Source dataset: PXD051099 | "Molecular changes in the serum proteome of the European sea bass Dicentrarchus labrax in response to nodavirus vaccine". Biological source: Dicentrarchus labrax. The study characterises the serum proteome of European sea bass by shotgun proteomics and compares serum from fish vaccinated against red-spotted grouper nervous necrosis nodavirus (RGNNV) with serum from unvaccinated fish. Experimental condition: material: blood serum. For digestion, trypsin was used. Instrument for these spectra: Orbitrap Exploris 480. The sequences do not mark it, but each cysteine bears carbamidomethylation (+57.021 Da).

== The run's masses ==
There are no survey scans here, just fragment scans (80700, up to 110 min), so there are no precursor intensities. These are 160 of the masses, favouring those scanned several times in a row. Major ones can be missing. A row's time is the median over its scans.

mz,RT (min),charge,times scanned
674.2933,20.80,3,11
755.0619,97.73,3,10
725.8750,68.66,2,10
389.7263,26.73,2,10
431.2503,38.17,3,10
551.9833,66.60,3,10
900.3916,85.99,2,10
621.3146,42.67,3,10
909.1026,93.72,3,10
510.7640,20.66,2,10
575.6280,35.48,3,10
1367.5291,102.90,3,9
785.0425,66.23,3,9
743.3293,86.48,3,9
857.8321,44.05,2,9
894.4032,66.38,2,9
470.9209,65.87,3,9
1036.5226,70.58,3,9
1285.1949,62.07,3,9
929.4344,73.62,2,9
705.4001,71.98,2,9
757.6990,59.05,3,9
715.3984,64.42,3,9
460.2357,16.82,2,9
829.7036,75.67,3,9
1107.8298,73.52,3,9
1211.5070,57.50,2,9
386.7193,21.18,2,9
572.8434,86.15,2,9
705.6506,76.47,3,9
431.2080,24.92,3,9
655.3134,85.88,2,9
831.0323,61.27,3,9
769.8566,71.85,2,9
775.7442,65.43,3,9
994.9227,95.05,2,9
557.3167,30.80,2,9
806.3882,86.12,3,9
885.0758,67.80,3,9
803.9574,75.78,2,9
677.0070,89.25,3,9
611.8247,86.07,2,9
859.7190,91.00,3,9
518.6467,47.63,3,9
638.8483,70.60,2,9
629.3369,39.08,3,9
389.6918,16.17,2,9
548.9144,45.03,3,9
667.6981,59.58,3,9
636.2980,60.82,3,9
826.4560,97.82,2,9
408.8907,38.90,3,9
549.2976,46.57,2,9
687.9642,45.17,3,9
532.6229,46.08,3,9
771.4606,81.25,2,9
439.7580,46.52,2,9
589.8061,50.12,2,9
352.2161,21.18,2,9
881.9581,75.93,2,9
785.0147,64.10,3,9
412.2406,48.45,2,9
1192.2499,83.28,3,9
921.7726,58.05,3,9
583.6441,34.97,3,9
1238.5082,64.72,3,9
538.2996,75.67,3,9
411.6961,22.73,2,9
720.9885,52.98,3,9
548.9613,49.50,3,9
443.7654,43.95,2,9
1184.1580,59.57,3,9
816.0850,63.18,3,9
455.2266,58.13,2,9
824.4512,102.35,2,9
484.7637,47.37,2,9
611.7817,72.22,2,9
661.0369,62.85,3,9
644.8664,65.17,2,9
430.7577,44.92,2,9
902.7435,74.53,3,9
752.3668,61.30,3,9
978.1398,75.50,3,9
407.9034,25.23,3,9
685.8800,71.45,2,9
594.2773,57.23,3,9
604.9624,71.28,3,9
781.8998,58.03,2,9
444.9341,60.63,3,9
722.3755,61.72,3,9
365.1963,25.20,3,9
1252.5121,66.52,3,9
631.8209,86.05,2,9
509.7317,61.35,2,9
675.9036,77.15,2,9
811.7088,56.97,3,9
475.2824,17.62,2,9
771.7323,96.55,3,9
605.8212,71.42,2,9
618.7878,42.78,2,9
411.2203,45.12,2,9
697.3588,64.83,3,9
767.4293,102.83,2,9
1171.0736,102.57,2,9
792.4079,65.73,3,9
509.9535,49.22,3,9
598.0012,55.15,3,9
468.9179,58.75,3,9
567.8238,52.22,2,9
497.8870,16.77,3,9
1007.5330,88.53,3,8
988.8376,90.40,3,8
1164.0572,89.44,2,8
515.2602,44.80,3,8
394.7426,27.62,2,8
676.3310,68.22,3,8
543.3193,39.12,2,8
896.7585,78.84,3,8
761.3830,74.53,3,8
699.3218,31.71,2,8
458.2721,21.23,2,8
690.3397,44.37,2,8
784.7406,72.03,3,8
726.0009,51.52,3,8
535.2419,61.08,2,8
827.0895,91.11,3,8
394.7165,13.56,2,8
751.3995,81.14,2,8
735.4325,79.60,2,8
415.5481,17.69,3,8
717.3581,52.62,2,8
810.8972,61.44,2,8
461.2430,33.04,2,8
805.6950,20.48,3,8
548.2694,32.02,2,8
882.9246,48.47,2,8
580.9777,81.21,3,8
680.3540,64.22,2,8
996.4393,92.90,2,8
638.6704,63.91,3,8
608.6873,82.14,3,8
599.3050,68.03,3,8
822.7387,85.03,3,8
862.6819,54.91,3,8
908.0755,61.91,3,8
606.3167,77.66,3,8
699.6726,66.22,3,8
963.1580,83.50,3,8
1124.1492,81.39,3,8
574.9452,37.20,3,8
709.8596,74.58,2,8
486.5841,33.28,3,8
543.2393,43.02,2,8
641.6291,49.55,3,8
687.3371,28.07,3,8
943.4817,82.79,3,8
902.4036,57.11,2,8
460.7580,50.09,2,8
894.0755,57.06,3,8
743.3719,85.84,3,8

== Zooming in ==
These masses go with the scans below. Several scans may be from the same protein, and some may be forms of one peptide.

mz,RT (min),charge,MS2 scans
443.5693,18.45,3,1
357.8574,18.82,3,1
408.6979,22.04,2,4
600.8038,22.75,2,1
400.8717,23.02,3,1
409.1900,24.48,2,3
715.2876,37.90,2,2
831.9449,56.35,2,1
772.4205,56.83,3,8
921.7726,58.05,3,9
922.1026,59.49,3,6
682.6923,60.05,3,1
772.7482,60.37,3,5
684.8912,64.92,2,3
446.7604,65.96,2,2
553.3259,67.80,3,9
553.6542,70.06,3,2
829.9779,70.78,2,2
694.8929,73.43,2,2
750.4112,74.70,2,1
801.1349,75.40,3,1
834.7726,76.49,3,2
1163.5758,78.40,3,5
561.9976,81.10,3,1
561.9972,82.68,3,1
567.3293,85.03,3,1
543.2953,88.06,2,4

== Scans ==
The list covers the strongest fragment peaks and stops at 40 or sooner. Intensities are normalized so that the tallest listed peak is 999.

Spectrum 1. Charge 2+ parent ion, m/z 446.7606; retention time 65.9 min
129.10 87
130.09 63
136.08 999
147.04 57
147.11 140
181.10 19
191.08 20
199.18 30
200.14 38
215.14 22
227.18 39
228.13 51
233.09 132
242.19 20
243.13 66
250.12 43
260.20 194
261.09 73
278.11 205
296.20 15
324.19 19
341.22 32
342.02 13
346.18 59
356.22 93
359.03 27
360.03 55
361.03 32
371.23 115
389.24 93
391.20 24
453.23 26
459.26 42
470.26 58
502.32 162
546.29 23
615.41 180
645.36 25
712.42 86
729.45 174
Peak identities: 147.11 [y1], 260.20 [y2], 389.24 [y3], 502.32 [y4], 615.41 [y5], 729.45 [y6], 278.11 [b2], 391.20 [b3], 129.10 [y1-H2O], 130.09 [y1-NH3], 242.19 [y2-H2O], 371.23 [y3-H2O], 712.42 [y6-NH3], 261.09 [b2-NH3], 250.12 [a2], 199.18 [internal II-CO], 200.14 [internal NI-CO], 215.14 [internal IE-CO], 227.18 [internal II], 228.13 [internal NI], 243.13 [internal IE], 341.22 [internal NII], 356.22 [internal IIE], 470.26 [internal NIIE], 136.08 [Imm-Y]
Shortlist: {"YNIIEIK": 0.99}
From: Alpha-2-macroglobulin (LOC127362165, A0A8P4G730)

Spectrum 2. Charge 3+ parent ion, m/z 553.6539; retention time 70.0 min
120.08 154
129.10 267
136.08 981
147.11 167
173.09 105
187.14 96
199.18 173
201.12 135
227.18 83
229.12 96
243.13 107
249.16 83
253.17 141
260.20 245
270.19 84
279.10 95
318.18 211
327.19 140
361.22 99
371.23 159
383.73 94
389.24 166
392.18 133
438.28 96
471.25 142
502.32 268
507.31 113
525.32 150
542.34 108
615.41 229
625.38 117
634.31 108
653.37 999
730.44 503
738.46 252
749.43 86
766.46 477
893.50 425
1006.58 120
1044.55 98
Against scan 1, this peptide measures about 766.43 Da heavier. Recurring here: that scan's y1, y2, y3, y4 and y5. Moved by the same mass: that scan's b2 to 1044.55 (b9 here).
Peak identities: 147.11 [y1], 260.20 [y2], 389.24 [y3], 502.32 [y4], 615.41 [y5], 730.44 [y6], 893.50 [y7], 1006.58 [y8], 270.19 [b2], 438.28 [b4], 525.32 [b5], 653.37 [b6], 327.19 [b6 2+], 766.46 [b7], 383.73 [b7 2+], 1044.55 [b9], 129.10 [y1-H2O], 371.23 [y3-H2O], 253.17 [b2-NH3], 507.31 [b5-H2O], 318.18 [b6-H2O 2+], 749.43 [b7-NH3], 625.38 [a6], 738.46 [a7], 199.18 [internal II-CO], 201.12 [internal N[Deamidated]I-CO], 227.18 [internal II], 229.12 [internal N[Deamidated]I], 243.13 [internal IE], 279.10 [internal YN[Deamidated]], 392.18 [internal LYN[Deamidated]], 471.25 [internal N[Deamidated]IIE], 136.08 [Imm-Y]
Shortlist: {"LRPASQLYN[Deamidated]IIEIK": 0.99}
From: Alpha-2-macroglobulin (LOC127362165, A0A8P4G730)

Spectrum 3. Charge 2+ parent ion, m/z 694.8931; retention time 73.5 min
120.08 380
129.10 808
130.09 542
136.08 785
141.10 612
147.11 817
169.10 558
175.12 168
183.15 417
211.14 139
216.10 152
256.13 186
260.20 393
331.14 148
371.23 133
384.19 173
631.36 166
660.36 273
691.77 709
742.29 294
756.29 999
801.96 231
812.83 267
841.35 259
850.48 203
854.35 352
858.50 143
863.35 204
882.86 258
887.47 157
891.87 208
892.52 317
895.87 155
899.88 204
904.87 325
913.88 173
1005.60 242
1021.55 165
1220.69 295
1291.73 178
Compared with scan 1, this peptide measures about 496.26 Da heavier. The peaks in common include that scan's y1 and y2. Shifted by that mass: that scan's b3 to 887.47 (b8 here).
Peak identities: 147.11 [y1], 260.20 [y2], 892.52 [y7], 1005.60 [y8], 1220.69 [y10], 1291.73 [y11], 169.10 [b2], 256.13 [b3], 384.19 [b4], 887.47 [b8], 129.10 [y1-H2O], 130.09 [y1-NH3], 371.23 [y3-H2O], 141.10 [a2], 216.10 [internal SQ], 136.08 [Imm-Y]
Shortlist: {"PASQLYNIIEIK": 0.99}
From: Alpha-2-macroglobulin (LOC127362165, A0A8P4G730)

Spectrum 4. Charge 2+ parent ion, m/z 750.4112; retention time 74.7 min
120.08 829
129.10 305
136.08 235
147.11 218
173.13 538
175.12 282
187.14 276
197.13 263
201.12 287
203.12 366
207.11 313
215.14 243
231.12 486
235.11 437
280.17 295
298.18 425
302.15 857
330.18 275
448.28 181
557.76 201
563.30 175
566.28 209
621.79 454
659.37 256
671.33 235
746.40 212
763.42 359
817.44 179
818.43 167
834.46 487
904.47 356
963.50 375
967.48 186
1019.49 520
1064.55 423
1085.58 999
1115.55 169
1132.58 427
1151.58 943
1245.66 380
Peak identities: 147.11 [y1], 818.43 [y8], 1085.58 [y11], 231.12 [b2], 302.15 [b3], 129.10 [y1-H2O], 203.12 [a2]
Shortlist: {"MVAIPAVLEAGAETK": 0.80}
From: Alpha-2-macroglobulin (LOC127362165, A0A8P4G730), if the peptide is right

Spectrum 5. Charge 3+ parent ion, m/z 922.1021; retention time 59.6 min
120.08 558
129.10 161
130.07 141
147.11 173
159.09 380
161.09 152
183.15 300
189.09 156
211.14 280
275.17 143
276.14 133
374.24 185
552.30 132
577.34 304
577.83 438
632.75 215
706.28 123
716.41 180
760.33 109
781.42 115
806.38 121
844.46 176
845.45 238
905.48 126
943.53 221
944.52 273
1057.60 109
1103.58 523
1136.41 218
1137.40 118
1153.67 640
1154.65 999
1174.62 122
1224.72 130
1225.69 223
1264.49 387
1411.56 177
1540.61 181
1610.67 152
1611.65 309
Peak identities: 147.11 [y1], 275.17 [y2], 374.24 [y3], 716.41 [y6], 845.45 [y7], 944.52 [y8], 1057.60 [y9], 1154.65 [y10], 577.83 [y10 2+], 1225.69 [y11], 189.09 [b2], 760.33 [b7], 1136.41 [b10], 1264.49 [b11], 632.75 [b11 2+], 1411.56 [b12], 706.28 [b12 2+], 1610.67 [b14], 129.10 [y1-H2O], 161.09 [a2], 183.15 [internal PL-CO], 211.14 [internal PL], 276.14 [internal QF], 120.08 [Imm-F]
Shortlist: {"TSSEAFHSCEQFQAPLVQ[Deamidated]NEVVQK": 0.60, "TSSEAFHSCEQFQ[Deamidated]APLVQNEVVQK": 0.25, "TSSEAFHSCEQFQAPLVQN[Deamidated]EVVQK": 0.05}
The doubt is over which residue is modified.
From: Alpha-2-macroglobulin (LOC127362165, A0A8P4G730)

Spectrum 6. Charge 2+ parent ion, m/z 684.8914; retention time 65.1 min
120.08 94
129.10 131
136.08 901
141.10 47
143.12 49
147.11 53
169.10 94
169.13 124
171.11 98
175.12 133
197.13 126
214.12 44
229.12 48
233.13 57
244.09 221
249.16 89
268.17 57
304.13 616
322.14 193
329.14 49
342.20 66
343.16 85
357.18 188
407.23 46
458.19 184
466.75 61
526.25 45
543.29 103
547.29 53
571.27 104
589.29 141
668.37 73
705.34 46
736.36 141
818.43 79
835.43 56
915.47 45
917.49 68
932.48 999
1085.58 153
Peak identities: 147.11 [y1], 705.34 [y7], 818.43 [y8], 917.49 [y9], 1085.58 [y11], 543.29 [y11 2+], 171.11 [b2], 129.10 [y1-H2O], 143.12 [a2]
Shortlist: {"VAIPAVLEAGAETK": 0.90}
From: Alpha-2-macroglobulin (LOC127362165, A0A8P4G730)

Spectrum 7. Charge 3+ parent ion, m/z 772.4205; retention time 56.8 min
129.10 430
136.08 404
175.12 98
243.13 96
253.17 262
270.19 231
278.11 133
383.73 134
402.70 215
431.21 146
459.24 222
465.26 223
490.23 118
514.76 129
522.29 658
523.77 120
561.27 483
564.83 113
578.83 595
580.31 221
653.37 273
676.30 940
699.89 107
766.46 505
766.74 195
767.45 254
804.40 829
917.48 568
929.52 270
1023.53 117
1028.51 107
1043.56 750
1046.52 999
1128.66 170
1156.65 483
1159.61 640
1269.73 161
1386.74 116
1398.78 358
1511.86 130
Relative to scan 2, the neutral mass is about 656.30 Da heavier. The peaks in common include scan 2's b2, b6, b7 and b7 2+. Shifted by that mass: scan 2's y6 to 1386.74 (y12 here).
Peak identities: 175.12 [y1], 490.23 [y4], 561.27 [y5], 676.30 [y6], 804.40 [y7], 402.70 [y7 2+], 917.48 [y8], 459.24 [y8 2+], 1046.52 [y9], 523.77 [y9 2+], 1159.61 [y10], 580.31 [y10 2+], 1386.74 [y12], 1023.53 [y18 2+], 270.19 [b2], 653.37 [b6], 766.46 [b7], 383.73 [b7 2+], 929.52 [b8], 465.26 [b8 2+], 1043.56 [b9], 522.29 [b9 2+], 1156.65 [b10], 578.83 [b10 2+], 1269.73 [b11], 1398.78 [b12], 699.89 [b12 2+], 1511.86 [b13], 1028.51 [y9-H2O], 514.76 [y9-H2O 2+], 253.17 [b2-NH3], 1128.66 [a10], 766.74 [precursor-NH3 3+], 243.13 [internal IE], 278.11 [internal YN], 136.08 [Imm-Y]
Shortlist: {"LRPASQLYNIIEIKDANSNR": 0.99}
From: Alpha-2-macroglobulin (LOC127362165, A0A8P4G730)

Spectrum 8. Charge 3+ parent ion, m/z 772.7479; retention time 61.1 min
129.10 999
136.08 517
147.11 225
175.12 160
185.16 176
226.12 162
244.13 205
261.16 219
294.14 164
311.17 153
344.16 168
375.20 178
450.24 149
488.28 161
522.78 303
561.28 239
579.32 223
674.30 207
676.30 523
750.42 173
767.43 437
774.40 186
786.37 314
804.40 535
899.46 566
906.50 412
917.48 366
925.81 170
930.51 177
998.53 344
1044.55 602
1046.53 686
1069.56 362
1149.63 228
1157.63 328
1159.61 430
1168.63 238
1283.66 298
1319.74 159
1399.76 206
Compared with scan 7, the neutral mass is about 0.98 Da heavier. The peaks in common include scan 7's y1, y5, y6, y7, y8, y9 and y10. Moved by the same mass, divided by the ion's charge: scan 7's b8 to 930.51, b9 to 1044.55, b9 2+ to 522.78, b10 to 1157.63, b10 2+ to 579.32.
Peak identities: 175.12 [y1], 561.28 [y5], 676.30 [y6], 804.40 [y7], 917.48 [y8], 1046.53 [y9], 1159.61 [y10], 930.51 [b8], 1044.55 [b9], 522.78 [b9 2+], 1157.63 [b10], 579.32 [b10 2+], 1399.76 [b12], 450.24 [y8-H2O 2+], 750.42 [b7-NH3], 244.13 [internal KD], 136.08 [Imm-Y]
Shortlist: {"LRPASQ[Deamidated]LYNIIEIKDANSNR": 0.85}
From: Alpha-2-macroglobulin (LOC127362165, A0A8P4G730)

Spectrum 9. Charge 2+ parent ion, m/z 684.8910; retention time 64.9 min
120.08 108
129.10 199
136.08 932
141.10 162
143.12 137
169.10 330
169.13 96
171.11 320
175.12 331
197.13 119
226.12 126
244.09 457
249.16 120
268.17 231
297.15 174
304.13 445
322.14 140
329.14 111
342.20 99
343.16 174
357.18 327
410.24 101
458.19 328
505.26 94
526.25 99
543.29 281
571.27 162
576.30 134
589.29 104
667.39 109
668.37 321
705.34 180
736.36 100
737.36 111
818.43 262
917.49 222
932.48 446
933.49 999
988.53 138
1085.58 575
Same precursor as scan 6 and at about the same time. The peaks in common include scan 6's b2, y7, y8, y9, y11 and y11 2+.
Peak identities: 505.26 [y5], 576.30 [y6], 705.34 [y7], 818.43 [y8], 917.49 [y9], 988.53 [y10], 1085.58 [y11], 543.29 [y11 2+], 171.11 [b2], 129.10 [y1-H2O], 143.12 [a2], 268.17 [internal PAV], 329.14 [internal EAGA], 342.20 [internal VLE]
Shortlist: {"VAIPAVLEAGAETK": 0.99}
From: Alpha-2-macroglobulin (LOC127362165, A0A8P4G730)

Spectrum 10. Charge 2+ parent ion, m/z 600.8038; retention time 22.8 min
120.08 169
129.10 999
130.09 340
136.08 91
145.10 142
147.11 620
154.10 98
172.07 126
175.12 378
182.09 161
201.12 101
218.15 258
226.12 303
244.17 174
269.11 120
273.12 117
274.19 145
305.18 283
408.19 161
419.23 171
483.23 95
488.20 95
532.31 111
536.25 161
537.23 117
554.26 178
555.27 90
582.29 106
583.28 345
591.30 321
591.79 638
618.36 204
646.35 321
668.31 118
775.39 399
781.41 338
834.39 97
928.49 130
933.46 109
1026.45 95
Peak identities: 175.12 [y1], 274.19 [y2], 618.36 [y5], 781.41 [y6], 928.49 [y7], 172.07 [b2], 273.12 [b3], 591.79 [precursor-H2O 2+], 120.08 [Imm-F], 136.08 [Imm-Y]
Shortlist: {"GNTFYSKEVR": 0.99}
From: Alpha-2-macroglobulin (LOC127362165, A0A8P4G730)

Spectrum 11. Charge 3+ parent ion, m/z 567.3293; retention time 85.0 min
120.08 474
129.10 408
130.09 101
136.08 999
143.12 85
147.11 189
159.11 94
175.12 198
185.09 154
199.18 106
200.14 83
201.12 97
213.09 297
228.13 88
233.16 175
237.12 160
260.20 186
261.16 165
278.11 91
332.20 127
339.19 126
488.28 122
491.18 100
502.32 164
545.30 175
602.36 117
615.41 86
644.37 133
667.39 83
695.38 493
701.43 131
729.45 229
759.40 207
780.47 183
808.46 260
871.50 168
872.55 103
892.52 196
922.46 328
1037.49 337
Against scan 2, the neutral mass is about 41.03 Da heavier. Shared peaks include scan 2's y1, y2, y4 and y5.
Peak identities: 147.11 [y1], 260.20 [y2], 502.32 [y4], 615.41 [y5], 729.45 [y6], 892.52 [y7], 695.38 [b6], 808.46 [b7], 129.10 [y1-H2O], 130.09 [y1-NH3], 339.19 [b6-H2O 2+], 667.39 [a6], 780.47 [a7], 136.08 [Imm-Y]
Shortlist: {"[Acetyl]-LRPASQLYNIIEIK": 0.70}
From: Alpha-2-macroglobulin (LOC127362165, A0A8P4G730), if the peptide is right

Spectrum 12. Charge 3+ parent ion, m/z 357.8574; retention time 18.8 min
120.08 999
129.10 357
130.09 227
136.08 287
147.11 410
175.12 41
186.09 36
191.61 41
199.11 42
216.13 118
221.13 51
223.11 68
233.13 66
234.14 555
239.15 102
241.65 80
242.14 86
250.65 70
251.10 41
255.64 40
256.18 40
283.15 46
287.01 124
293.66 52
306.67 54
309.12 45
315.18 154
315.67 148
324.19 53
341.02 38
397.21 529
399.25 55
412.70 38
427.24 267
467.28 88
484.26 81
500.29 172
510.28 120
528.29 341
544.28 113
Peak identities: 147.11 [y1], 234.14 [y2], 397.21 [y3], 199.11 [y3 2+], 544.28 [y4], 256.18 [b2], 427.24 [b4], 528.29 [b5], 129.10 [y1-H2O], 130.09 [y1-NH3], 216.13 [y2-H2O], 239.15 [b2-NH3], 120.08 [b2-NH3 2+], 510.28 [b5-H2O], 255.64 [b5-H2O 2+], 399.25 [a4], 500.29 [a5], 223.11 [internal YS-CO], 251.10 [internal YS], 136.08 [Imm-Y]
Shortlist: {"VRGNTFYSK": 0.99}
From: Alpha-2-macroglobulin (LOC127362165, A0A8P4G730)

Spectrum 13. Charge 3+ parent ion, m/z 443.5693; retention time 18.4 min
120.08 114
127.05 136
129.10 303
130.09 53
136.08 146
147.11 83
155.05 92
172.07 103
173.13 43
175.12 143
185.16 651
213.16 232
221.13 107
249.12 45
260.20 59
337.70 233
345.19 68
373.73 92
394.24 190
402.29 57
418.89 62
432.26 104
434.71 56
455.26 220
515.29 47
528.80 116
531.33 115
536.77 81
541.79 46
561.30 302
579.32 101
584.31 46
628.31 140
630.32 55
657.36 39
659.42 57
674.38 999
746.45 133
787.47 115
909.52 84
Against scan 10, this peptide measures about 128.09 Da heavier. Shared peaks include that scan's b2. Moved by the same mass: that scan's y5 to 746.45 (y6 here), y6 to 909.52 (y7 here).
Peak identities: 147.11 [y1], 531.33 [y4], 659.42 [y5], 746.45 [y6], 373.73 [y6 2+], 909.52 [y7], 455.26 [y7 2+], 528.80 [y8 2+], 579.32 [y9 2+], 172.07 [b2], 129.10 [y1-H2O], 130.09 [y1-NH3], 155.05 [b2-NH3], 120.08 [Imm-F], 136.08 [Imm-Y]
Shortlist: {"GNTFYSKEVRK": 0.99}
From: Alpha-2-macroglobulin (LOC127362165, A0A8P4G730)

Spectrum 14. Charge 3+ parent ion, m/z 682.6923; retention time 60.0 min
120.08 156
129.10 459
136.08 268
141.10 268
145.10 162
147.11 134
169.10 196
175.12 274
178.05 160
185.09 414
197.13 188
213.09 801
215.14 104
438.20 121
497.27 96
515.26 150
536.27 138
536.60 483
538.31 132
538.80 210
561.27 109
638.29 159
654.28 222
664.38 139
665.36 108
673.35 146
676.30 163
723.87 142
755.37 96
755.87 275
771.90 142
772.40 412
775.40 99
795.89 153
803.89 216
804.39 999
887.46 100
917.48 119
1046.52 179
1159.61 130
Compared with scan 7, this peptide measures about 269.18 Da lighter. Recurring here: that scan's y1, y5, y6, y7, y8, y9 and y10. Shifted by that mass: that scan's b7 to 497.27 (b5 here), b10 to 887.46 (b8 here).
Peak identities: 175.12 [y1], 561.27 [y5], 676.30 [y6], 804.39 [y7], 917.48 [y8], 1046.52 [y9], 1159.61 [y10], 775.40 [y13 2+], 169.10 [b2], 497.27 [b5], 887.46 [b8], 141.10 [a2], 136.08 [Imm-Y]
Shortlist: {"PASQLYNIIEIKDANSNR": 0.99}
From: Alpha-2-macroglobulin (LOC127362165, A0A8P4G730)

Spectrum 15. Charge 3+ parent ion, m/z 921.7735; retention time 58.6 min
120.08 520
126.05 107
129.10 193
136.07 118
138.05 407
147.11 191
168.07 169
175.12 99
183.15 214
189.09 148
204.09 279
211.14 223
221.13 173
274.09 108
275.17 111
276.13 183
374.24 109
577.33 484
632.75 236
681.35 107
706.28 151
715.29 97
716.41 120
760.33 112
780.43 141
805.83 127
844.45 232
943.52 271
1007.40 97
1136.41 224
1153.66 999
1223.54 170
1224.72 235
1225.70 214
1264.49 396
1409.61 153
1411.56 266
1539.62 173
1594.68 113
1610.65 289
Peak identities: 147.11 [y1], 275.17 [y2], 374.24 [y3], 716.41 [y6], 844.45 [y7], 943.52 [y8], 1153.66 [y10], 577.33 [y10 2+], 189.09 [b2], 760.33 [b7], 1007.40 [b9], 1264.49 [b11], 632.75 [b11 2+], 1411.56 [b12], 706.28 [b12 2+], 1539.62 [b13], 1610.65 [b14], 805.83 [b14 2+], 129.10 [y1-H2O], 183.15 [internal PL-CO], 211.14 [internal PL], 276.13 [internal QF], 681.35 [internal PLVQNE], 120.08 [Imm-F]
Shortlist: {"TSSEAFHSCEQFQAPLVQNEVVQK": 0.99}
From: Alpha-2-macroglobulin (LOC127362165, A0A8P4G730)

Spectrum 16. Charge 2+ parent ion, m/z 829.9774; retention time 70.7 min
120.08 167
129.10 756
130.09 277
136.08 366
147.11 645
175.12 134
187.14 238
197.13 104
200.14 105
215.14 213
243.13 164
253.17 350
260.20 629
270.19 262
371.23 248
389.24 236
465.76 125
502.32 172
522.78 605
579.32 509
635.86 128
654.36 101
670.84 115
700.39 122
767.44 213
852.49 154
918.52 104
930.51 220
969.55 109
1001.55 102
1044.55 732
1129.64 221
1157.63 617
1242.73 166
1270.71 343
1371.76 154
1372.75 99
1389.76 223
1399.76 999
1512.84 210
Same neutral mass as scan 2, at another charge. A modification may sit on another residue here, which would move the fragments between the two sites. Shared peaks include scan 2's b2, b9, y1, y2, y3 and y4.
Peak identities: 147.11 [y1], 260.20 [y2], 389.24 [y3], 502.32 [y4], 1389.76 [y12], 270.19 [b2], 654.36 [b6], 767.44 [b7], 930.51 [b8], 465.76 [b8 2+], 1044.55 [b9], 522.78 [b9 2+], 1157.63 [b10], 579.32 [b10 2+], 1270.71 [b11], 635.86 [b11 2+], 1399.76 [b12], 700.39 [b12 2+], 1512.84 [b13], 129.10 [y1-H2O], 130.09 [y1-NH3], 371.23 [y3-H2O], 1371.76 [y12-H2O], 1372.75 [y12-NH3], 253.17 [b2-NH3], 1129.64 [a10], 215.14 [internal Q[Deamidated]L-CO], 243.13 [internal Q[Deamidated]L], 136.08 [Imm-Y]
Shortlist: {"LRPASQ[Deamidated]LYNIIEIK": 0.95}
From: Alpha-2-macroglobulin (LOC127362165, A0A8P4G730)

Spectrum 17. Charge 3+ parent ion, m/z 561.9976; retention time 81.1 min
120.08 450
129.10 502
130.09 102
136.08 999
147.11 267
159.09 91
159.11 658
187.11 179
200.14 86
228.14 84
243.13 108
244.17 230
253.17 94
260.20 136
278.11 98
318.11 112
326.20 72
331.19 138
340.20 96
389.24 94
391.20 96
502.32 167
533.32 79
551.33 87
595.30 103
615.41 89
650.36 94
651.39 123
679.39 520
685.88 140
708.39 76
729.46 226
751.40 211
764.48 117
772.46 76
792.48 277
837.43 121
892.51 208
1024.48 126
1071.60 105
Compared with scan 16, this peptide measures about 25.03 Da heavier. Recurring here: scan 16's y1, y2, y3 and y4. Moved by the same mass: that scan's b6 to 679.39, b7 to 792.48.
Peak identities: 147.11 [y1], 260.20 [y2], 389.24 [y3], 502.32 [y4], 615.41 [y5], 729.46 [y6], 892.51 [y7], 551.33 [b5], 679.39 [b6], 340.20 [b6 2+], 792.48 [b7], 129.10 [y1-H2O], 130.09 [y1-NH3], 685.88 [y12-H2O 2+], 533.32 [b5-H2O], 331.19 [b6-H2O 2+], 651.39 [a6], 764.48 [a7], 200.14 [internal NI-CO], 228.14 [internal NI], 243.13 [internal IE], 278.11 [internal YN], 391.20 [internal LYN], 136.08 [Imm-Y]
Shortlist: {"[Delta:H(2)C(2)]-LRPASQLYNIIEIK": 0.55}
From: Alpha-2-macroglobulin (LOC127362165, A0A8P4G730), if the peptide is right

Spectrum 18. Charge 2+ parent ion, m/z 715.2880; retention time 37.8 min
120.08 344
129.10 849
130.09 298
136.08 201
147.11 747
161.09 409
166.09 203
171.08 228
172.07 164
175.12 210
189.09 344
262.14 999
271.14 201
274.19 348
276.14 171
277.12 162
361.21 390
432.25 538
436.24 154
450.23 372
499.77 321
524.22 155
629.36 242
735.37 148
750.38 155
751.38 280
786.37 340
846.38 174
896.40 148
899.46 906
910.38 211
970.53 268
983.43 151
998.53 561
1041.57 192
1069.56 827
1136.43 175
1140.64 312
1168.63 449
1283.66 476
Peak identities: 166.09 [y1], 189.09 [b2], 1136.43 [b10], 276.14 [y2-H2O], 277.12 [y2-NH3], 171.08 [b2-H2O], 161.09 [a2], 120.08 [Imm-F]
Shortlist: {"TSSEAFHSCEQF": 0.75}
From: Alpha-2-macroglobulin (LOC127362165, A0A8P4G730), if the peptide is right

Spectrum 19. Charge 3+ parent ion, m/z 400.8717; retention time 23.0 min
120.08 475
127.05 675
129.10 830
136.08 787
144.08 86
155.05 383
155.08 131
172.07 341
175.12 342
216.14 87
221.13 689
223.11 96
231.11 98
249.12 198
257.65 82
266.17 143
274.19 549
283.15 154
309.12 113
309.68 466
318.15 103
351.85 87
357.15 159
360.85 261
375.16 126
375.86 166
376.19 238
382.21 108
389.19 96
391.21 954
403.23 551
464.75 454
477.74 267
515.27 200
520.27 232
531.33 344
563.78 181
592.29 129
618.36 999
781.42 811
Same neutral mass as scan 10, in a different charge state and at about the same time. The peaks in common include scan 10's b2, y1, y2, y5 and y6.
Peak identities: 175.12 [y1], 274.19 [y2], 403.23 [y3], 531.33 [y4], 266.17 [y4 2+], 618.36 [y5], 309.68 [y5 2+], 781.42 [y6], 391.21 [y6 2+], 464.75 [y7 2+], 515.27 [y8 2+], 172.07 [b2], 257.65 [y4-NH3 2+], 382.21 [y6-H2O 2+], 563.78 [y9-NH3 2+], 155.05 [b2-NH3], 144.08 [a2], 216.14 [internal SK], 221.13 [internal TF-CO], 231.11 [internal TF-H2O], 249.12 [internal TF], 120.08 [Imm-F], 136.08 [Imm-Y]
Shortlist: {"GNTFYSKEVR": 0.99}
From: Alpha-2-macroglobulin (LOC127362165, A0A8P4G730)

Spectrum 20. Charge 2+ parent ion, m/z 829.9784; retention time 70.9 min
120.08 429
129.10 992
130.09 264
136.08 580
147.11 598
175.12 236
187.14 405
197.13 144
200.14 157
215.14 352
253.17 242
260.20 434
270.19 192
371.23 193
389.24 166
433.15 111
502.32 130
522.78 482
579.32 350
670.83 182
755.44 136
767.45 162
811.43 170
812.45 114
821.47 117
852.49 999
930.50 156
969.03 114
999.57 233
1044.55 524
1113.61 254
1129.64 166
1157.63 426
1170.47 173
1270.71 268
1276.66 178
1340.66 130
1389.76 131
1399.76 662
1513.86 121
The same precursor as scan 16 and at about the same time. Recurring here: scan 16's b10 2+, b11, b12, y1, y2, y3, y4 and y12.
Peak identities: 147.11 [y1], 260.20 [y2], 389.24 [y3], 502.32 [y4], 1389.76 [y12], 270.19 [b2], 767.45 [b7], 930.50 [b8], 1044.55 [b9], 522.78 [b9 2+], 1157.63 [b10], 579.32 [b10 2+], 1270.71 [b11], 1399.76 [b12], 129.10 [y1-H2O], 130.09 [y1-NH3], 371.23 [y3-H2O], 253.17 [b2-NH3], 1129.64 [a10], 821.47 [precursor-NH3 2+], 136.08 [Imm-Y]
Shortlist: {"LRPASQ[Deamidated]LYNIIEIK": 0.90}
From: Alpha-2-macroglobulin (LOC127362165, A0A8P4G730)

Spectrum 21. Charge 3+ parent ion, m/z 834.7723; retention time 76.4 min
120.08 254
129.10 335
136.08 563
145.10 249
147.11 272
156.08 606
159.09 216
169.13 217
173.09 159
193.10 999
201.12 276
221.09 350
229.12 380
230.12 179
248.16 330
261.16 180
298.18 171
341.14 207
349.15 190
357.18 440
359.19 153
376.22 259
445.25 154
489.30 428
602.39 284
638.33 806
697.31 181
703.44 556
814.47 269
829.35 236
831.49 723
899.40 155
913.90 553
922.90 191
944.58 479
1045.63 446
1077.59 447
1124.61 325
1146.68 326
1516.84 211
Peak identities: 156.08 [y1], 638.33 [y6], 1124.61 [y10], 1077.59 [y19 2+], 221.09 [b2], 349.15 [b3], 193.10 [a2], 298.18 [internal PVT], 445.25 [internal PVTF], 120.08 [Imm-F], 136.08 [Imm-Y]
Shortlist: {"GYQPVTFIQTDKPIYLPGQTVH": 0.60}
From: Alpha-2-macroglobulin (LOC127362165, A0A8P4G730), if the peptide is right

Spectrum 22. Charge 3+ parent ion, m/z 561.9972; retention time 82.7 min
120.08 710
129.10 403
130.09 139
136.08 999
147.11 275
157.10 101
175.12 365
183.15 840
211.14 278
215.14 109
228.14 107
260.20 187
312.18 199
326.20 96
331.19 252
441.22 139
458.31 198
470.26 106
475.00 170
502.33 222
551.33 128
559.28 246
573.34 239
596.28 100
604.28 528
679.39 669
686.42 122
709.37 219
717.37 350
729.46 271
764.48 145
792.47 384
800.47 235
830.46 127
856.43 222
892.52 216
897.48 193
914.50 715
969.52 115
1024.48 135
Against scan 20, the neutral mass is about 25.03 Da heavier. Recurring here: that scan's y1, y2 and y4. Shifted by that mass: scan 20's b7 to 792.47.
Peak identities: 147.11 [y1], 260.20 [y2], 502.33 [y4], 729.46 [y6], 892.52 [y7], 551.33 [b5], 679.39 [b6], 792.47 [b7], 129.10 [y1-H2O], 130.09 [y1-NH3], 331.19 [b6-H2O 2+], 764.48 [a7], 470.26 [internal NIIE], 136.08 [Imm-Y]
Shortlist: {"[Delta:H(2)C(2)]-LRPASQLYNIIEIK": 0.80}
From: Alpha-2-macroglobulin (LOC127362165, A0A8P4G730), if the peptide is right

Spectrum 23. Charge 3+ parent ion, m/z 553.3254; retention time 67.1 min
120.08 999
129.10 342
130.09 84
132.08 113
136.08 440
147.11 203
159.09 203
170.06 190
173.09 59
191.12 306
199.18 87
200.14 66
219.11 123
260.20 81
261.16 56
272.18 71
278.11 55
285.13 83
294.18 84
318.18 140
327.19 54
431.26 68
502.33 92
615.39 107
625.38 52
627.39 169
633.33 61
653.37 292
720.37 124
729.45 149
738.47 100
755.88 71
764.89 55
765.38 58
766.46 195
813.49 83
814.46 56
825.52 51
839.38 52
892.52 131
Against scan 2, this peptide measures about 0.99 Da lighter. Recurring here: scan 2's b6, b6 2+, b7, y1, y2 and y4. Shifted by that mass: that scan's y6 to 729.45, y7 to 892.52.
Peak identities: 147.11 [y1], 260.20 [y2], 502.33 [y4], 729.45 [y6], 892.52 [y7], 653.37 [b6], 327.19 [b6 2+], 766.46 [b7], 129.10 [y1-H2O], 130.09 [y1-NH3], 318.18 [b6-H2O 2+], 625.38 [a6], 738.47 [a7], 136.08 [Imm-Y]
Shortlist: {"LRPASQLYNIIEIK": 0.90}
From: Alpha-2-macroglobulin (LOC127362165, A0A8P4G730)

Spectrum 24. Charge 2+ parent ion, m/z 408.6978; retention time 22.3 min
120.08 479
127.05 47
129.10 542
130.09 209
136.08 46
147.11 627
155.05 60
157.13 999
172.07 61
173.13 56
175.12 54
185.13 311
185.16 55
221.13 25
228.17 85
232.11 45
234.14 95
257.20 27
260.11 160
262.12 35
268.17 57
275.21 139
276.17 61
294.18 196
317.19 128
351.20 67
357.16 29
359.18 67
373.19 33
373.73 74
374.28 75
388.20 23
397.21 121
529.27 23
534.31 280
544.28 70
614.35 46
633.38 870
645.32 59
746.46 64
Relative to scan 12, this peptide measures about 255.17 Da lighter. Shared peaks include scan 12's y1, y2, y3 and y4. Shifted by that mass: scan 12's b4 to 172.07 (b2 here).
Peak identities: 147.11 [y1], 234.14 [y2], 397.21 [y3], 544.28 [y4], 645.32 [y5], 172.07 [b2], 129.10 [y1-H2O], 130.09 [y1-NH3], 155.05 [b2-NH3], 120.08 [Imm-F], 136.08 [Imm-Y]
Shortlist: {"GNTFYSK": 0.99}
From: Alpha-2-macroglobulin (LOC127362165, A0A8P4G730)

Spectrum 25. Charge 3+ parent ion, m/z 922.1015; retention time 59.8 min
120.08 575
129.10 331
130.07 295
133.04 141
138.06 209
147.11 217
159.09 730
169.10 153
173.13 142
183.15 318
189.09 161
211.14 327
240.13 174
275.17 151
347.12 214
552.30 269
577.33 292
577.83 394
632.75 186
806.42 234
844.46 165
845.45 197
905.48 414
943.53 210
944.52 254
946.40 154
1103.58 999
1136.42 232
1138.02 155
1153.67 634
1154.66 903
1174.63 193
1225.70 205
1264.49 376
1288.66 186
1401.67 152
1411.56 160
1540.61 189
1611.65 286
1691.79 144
Against scan 15, this peptide measures about 0.98 Da heavier. The peaks in common include that scan's b11 2+, b12, y1, y2, y7, y8, y10 and y10 2+. Moved by the same mass: that scan's b13 to 1540.61, b14 to 1611.65.
Peak identities: 147.11 [y1], 275.17 [y2], 844.46 [y7], 943.53 [y8], 1153.67 [y10], 577.33 [y10 2+], 189.09 [b2], 1136.42 [b10], 1264.49 [b11], 632.75 [b11 2+], 1411.56 [b12], 1540.61 [b13], 1611.65 [b14], 129.10 [y1-H2O], 806.42 [y14-NH3 2+], 120.08 [Imm-F], 133.04 [Imm-C(cam)], 577.83 [y10 2+ 13C]
Shortlist: {"TSSEAFHSCEQFQ[Deamidated]APLVQNEVVQK": 0.85}
From: Alpha-2-macroglobulin (LOC127362165, A0A8P4G730)

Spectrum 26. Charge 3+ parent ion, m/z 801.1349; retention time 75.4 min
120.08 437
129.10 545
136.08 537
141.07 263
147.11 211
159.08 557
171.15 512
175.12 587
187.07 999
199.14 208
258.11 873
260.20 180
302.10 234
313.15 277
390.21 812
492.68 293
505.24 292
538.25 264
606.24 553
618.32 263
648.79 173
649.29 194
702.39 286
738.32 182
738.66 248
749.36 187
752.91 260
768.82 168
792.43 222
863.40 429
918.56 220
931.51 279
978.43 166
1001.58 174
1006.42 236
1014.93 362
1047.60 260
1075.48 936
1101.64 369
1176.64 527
Peak identities: 147.11 [y1], 260.20 [y2], 1001.58 [y17 2+], 1101.64 [y19 2+], 199.14 [b2], 129.10 [y1-H2O], 171.15 [a2], 136.08 [Imm-Y]
Shortlist: {"VVSLDTKLRPASQLYNIIEIK as its M+1 isotope": 0.60}
From: Alpha-2-macroglobulin (LOC127362165, A0A8P4G730), if the peptide is right

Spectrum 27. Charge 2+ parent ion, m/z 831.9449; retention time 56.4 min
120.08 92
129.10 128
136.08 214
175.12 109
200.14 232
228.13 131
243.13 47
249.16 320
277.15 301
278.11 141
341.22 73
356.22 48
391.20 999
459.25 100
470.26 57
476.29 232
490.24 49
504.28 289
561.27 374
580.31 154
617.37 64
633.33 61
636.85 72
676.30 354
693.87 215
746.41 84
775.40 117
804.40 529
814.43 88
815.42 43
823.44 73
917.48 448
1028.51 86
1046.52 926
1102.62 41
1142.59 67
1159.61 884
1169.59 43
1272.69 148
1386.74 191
Relative to scan 14, this peptide measures about 383.18 Da lighter. Recurring here: that scan's y1, y5, y6, y7, y8, y9, y10 and y13 2+. Moved by the same mass: scan 14's b8 to 504.28 (b4 here).
Peak identities: 175.12 [y1], 490.24 [y4], 561.27 [y5], 676.30 [y6], 804.40 [y7], 917.48 [y8], 1046.52 [y9], 1159.61 [y10], 580.31 [y10 2+], 1272.69 [y11], 636.85 [y11 2+], 1386.74 [y12], 693.87 [y12 2+], 775.40 [y13 2+], 277.15 [b2], 391.20 [b3], 504.28 [b4], 617.37 [b5], 746.41 [b6], 1102.62 [b9], 1028.51 [y9-H2O], 1142.59 [y10-NH3], 249.16 [a2], 476.29 [a4], 823.44 [precursor-NH3 2+], 200.14 [internal NI-CO], 228.13 [internal NI], 243.13 [internal IE], 278.11 [internal YN], 341.22 [internal NII], 356.22 [internal IIE], 470.26 [internal NIIE], 136.08 [Imm-Y]
Shortlist: {"LYNIIEIKDANSNR": 0.99}
From: Alpha-2-macroglobulin (LOC127362165, A0A8P4G730)

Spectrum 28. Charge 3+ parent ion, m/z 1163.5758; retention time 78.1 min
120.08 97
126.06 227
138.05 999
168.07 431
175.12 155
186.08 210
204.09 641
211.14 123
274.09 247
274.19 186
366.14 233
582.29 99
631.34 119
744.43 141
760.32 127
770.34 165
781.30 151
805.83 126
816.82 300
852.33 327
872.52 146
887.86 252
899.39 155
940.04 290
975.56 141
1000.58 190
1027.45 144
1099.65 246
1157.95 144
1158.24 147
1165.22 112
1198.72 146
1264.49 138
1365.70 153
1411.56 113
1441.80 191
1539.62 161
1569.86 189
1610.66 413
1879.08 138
Compared with scan 15, this peptide measures about 725.41 Da heavier. The peaks in common include scan 15's b7, b11, b12, b13, b14 and b14 2+. Moved by the same mass: scan 15's y1 to 872.52 (y7 here), y2 to 1000.58 (y8 here), y3 to 1099.65 (y9 here), y6 to 1441.80 (y12 here), y7 to 1569.86 (y13 here).
Peak identities: 175.12 [y1], 274.19 [y2], 631.34 [y5], 744.43 [y6], 872.52 [y7], 1000.58 [y8], 1099.65 [y9], 1198.72 [y10], 1441.80 [y12], 1569.86 [y13], 1879.08 [y16], 940.04 [y16 2+], 975.56 [y17 2+], 760.32 [b7], 1264.49 [b11], 1411.56 [b12], 1539.62 [b13], 1610.66 [b14], 805.83 [b14 2+], 120.08 [Imm-F]
Shortlist: {"TSSEAFHSCEQFQAPLVQNEVVQKLEVEVR": 0.99}
From: Alpha-2-macroglobulin (LOC127362165, A0A8P4G730)

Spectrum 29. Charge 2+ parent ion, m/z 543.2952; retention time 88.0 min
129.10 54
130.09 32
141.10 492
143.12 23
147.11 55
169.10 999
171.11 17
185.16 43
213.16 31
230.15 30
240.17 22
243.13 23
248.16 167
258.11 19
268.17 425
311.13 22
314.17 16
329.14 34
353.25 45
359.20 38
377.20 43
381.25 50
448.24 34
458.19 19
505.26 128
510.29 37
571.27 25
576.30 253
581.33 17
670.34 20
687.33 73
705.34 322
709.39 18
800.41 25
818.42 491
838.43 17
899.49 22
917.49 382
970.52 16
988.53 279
Compared with scan 9, this peptide measures about 283.19 Da lighter. The peaks in common include that scan's y5, y6, y7, y8, y9 and y10.
Peak identities: 147.11 [y1], 248.16 [y2], 377.20 [y3], 448.24 [y4], 505.26 [y5], 576.30 [y6], 705.34 [y7], 818.42 [y8], 917.49 [y9], 988.53 [y10], 169.10 [b2], 268.17 [b3], 381.25 [b4], 510.29 [b5], 581.33 [b6], 709.39 [b8], 838.43 [b9], 129.10 [y1-H2O], 130.09 [y1-NH3], 230.15 [y2-H2O], 687.33 [y7-H2O], 800.41 [y8-H2O], 899.49 [y9-H2O], 970.52 [y10-H2O], 141.10 [a2], 240.17 [a3], 353.25 [a4], 143.12 [internal AV-CO], 171.11 [internal AV], 185.16 [internal VL-CO], 213.16 [internal VL], 243.13 [internal LE], 258.11 [internal EAG], 314.17 [internal LEA], 329.14 [internal EAGA]
Shortlist: {"PAVLEAGAETK": 0.99}
From: Alpha-2-macroglobulin (LOC127362165, A0A8P4G730)

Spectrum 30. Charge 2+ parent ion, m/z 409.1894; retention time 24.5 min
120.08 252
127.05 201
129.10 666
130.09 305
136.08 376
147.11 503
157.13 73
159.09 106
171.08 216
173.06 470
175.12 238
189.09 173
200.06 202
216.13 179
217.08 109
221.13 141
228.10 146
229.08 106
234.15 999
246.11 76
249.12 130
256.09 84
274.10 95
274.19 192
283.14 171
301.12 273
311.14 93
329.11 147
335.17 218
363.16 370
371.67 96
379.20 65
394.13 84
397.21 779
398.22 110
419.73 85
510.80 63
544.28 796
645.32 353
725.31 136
Against scan 24, this peptide measures about 0.98 Da heavier. Recurring here: scan 24's y1, y2, y3, y4 and y5. Shifted by that mass: scan 24's b2 to 173.06.
Peak identities: 147.11 [y1], 234.15 [y2], 397.21 [y3], 544.28 [y4], 645.32 [y5], 173.06 [b2], 274.10 [b3], 129.10 [y1-H2O], 130.09 [y1-NH3], 216.13 [y2-H2O], 379.20 [y3-H2O], 371.67 [y6-H2O 2+], 256.09 [b3-H2O], 246.11 [a3], 189.09 [internal N[Deamidated]T-CO], 217.08 [internal N[Deamidated]T], 221.13 [internal TF-CO], 249.12 [internal TF], 283.14 [internal FY-CO], 311.14 [internal FY], 120.08 [Imm-F], 136.08 [Imm-Y]
Shortlist: {"GN[Deamidated]TFYSK": 0.98}
From: Alpha-2-macroglobulin (LOC127362165, A0A8P4G730)

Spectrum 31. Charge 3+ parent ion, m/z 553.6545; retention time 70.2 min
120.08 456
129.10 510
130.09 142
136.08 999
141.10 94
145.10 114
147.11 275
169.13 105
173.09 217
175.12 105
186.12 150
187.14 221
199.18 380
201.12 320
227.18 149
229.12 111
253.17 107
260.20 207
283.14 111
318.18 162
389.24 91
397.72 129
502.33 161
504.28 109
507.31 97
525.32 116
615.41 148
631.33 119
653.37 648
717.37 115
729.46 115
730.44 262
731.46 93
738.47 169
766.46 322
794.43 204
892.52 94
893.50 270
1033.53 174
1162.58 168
The same neutral mass as scan 20, at another charge. A modification may sit on another residue here, which would move the fragments between the two sites. Recurring here: that scan's y1, y2, y3 and y4.
Peak identities: 147.11 [y1], 260.20 [y2], 389.24 [y3], 502.33 [y4], 615.41 [y5], 730.44 [y6], 893.50 [y7], 525.32 [b5], 653.37 [b6], 766.46 [b7], 129.10 [y1-H2O], 130.09 [y1-NH3], 253.17 [b2-NH3], 175.12 [b3-H2O 2+], 507.31 [b5-H2O], 318.18 [b6-H2O 2+], 738.47 [a7], 199.18 [internal II-CO], 201.12 [internal N[Deamidated]I-CO], 227.18 [internal II], 229.12 [internal N[Deamidated]I], 136.08 [Imm-Y]
Shortlist: {"LRPASQLYN[Deamidated]IIEIK": 0.98}
From: Alpha-2-macroglobulin (LOC127362165, A0A8P4G730)

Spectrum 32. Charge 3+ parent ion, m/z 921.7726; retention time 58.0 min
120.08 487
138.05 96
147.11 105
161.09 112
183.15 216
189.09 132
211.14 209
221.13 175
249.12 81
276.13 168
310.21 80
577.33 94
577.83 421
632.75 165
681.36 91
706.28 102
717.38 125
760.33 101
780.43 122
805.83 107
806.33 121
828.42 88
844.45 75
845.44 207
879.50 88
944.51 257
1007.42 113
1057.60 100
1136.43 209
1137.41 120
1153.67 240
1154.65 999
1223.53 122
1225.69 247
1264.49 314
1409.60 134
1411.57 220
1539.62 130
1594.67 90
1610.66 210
The same precursor as scan 15. Recurring here: that scan's b12, b12 2+, b13, b14, b14 2+, y1, y7 and y10 2+.
Peak identities: 147.11 [y1], 844.45 [y7], 577.33 [y10 2+], 189.09 [b2], 760.33 [b7], 1136.43 [b10], 1264.49 [b11], 632.75 [b11 2+], 1411.57 [b12], 706.28 [b12 2+], 1539.62 [b13], 1610.66 [b14], 805.83 [b14 2+], 161.09 [a2], 310.21 [internal PLV], 681.36 [internal PLVQNE], 120.08 [Imm-F], 806.33 [b14 2+ 13C]
Shortlist: {"TSSEAFHSCEQFQAPLVQNEVVQK": 0.90}
From: Alpha-2-macroglobulin (LOC127362165, A0A8P4G730)

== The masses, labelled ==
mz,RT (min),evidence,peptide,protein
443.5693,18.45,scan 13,GNTFYSKEVRK,Alpha-2-macroglobulin (A0A8P4G730)
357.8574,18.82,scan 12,VRGNTFYSK,Alpha-2-macroglobulin (A0A8P4G730)
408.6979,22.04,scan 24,GNTFYSK,Alpha-2-macroglobulin (A0A8P4G730)
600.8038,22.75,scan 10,GNTFYSKEVR,Alpha-2-macroglobulin (A0A8P4G730)
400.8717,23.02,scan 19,GNTFYSKEVR,Alpha-2-macroglobulin (A0A8P4G730)
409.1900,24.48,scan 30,GN[Deamidated]TFYSK,Alpha-2-macroglobulin (A0A8P4G730)
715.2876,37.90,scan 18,TSSEAFHSCEQF (uncertain),"Alpha-2-macroglobulin (A0A8P4G730), if the peptide is right"
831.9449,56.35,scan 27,LYNIIEIKDANSNR,Alpha-2-macroglobulin (A0A8P4G730)
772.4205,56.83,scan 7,LRPASQLYNIIEIKDANSNR,Alpha-2-macroglobulin (A0A8P4G730)
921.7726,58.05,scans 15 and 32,TSSEAFHSCEQFQAPLVQNEVVQK,Alpha-2-macroglobulin (A0A8P4G730)
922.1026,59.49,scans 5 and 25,TSSEAFHSCEQFQ[Deamidated]APLVQNEVVQK,Alpha-2-macroglobulin (A0A8P4G730)
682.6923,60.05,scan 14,PASQLYNIIEIKDANSNR,Alpha-2-macroglobulin (A0A8P4G730)
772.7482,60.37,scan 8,LRPASQ[Deamidated]LYNIIEIKDANSNR,Alpha-2-macroglobulin (A0A8P4G730)
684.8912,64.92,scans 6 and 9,VAIPAVLEAGAETK,Alpha-2-macroglobulin (A0A8P4G730)
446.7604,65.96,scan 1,YNIIEIK,Alpha-2-macroglobulin (A0A8P4G730)
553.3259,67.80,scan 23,LRPASQLYNIIEIK,Alpha-2-macroglobulin (A0A8P4G730)
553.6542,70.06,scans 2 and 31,LRPASQLYN[Deamidated]IIEIK,Alpha-2-macroglobulin (A0A8P4G730)
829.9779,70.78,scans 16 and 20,LRPASQ[Deamidated]LYNIIEIK,Alpha-2-macroglobulin (A0A8P4G730)
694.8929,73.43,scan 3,PASQLYNIIEIK,Alpha-2-macroglobulin (A0A8P4G730)
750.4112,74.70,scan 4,MVAIPAVLEAGAETK (uncertain),"Alpha-2-macroglobulin (A0A8P4G730), if the peptide is right"
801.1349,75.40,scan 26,VVSLDTKLRPASQLYNIIEIK as its M+1 isotope (uncertain),"Alpha-2-macroglobulin (A0A8P4G730), if the peptide is right"
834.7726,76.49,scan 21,GYQPVTFIQTDKPIYLPGQTVH (uncertain),"Alpha-2-macroglobulin (A0A8P4G730), if the peptide is right"
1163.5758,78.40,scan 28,TSSEAFHSCEQFQAPLVQNEVVQKLEVEVR,Alpha-2-macroglobulin (A0A8P4G730)
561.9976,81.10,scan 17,[Delta:H(2)C(2)]-LRPASQLYNIIEIK (uncertain),"Alpha-2-macroglobulin (A0A8P4G730), if the peptide is right"
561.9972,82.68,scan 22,[Delta:H(2)C(2)]-LRPASQLYNIIEIK (uncertain),"Alpha-2-macroglobulin (A0A8P4G730), if the peptide is right"
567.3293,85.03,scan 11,[Acetyl]-LRPASQLYNIIEIK (uncertain),"Alpha-2-macroglobulin (A0A8P4G730), if the peptide is right"
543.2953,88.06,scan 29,PAVLEAGAETK,Alpha-2-macroglobulin (A0A8P4G730)

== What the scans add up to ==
- Scans 1, 2, 3, 5, 6, 7, 8, 9, 10, 12, 13, 14, 15, 16, 19, 20, 23, 24, 25, 27, 28, 29, 30, 31 and 32: 14 peptides of Alpha-2-macroglobulin (LOC127362165, A0A8P4G730). These scans cover residues 33-46, 77-117 and 153-172 of its 1460 residues. Scans 4, 11, 17, 18, 21, 22 and 26 may belong here too.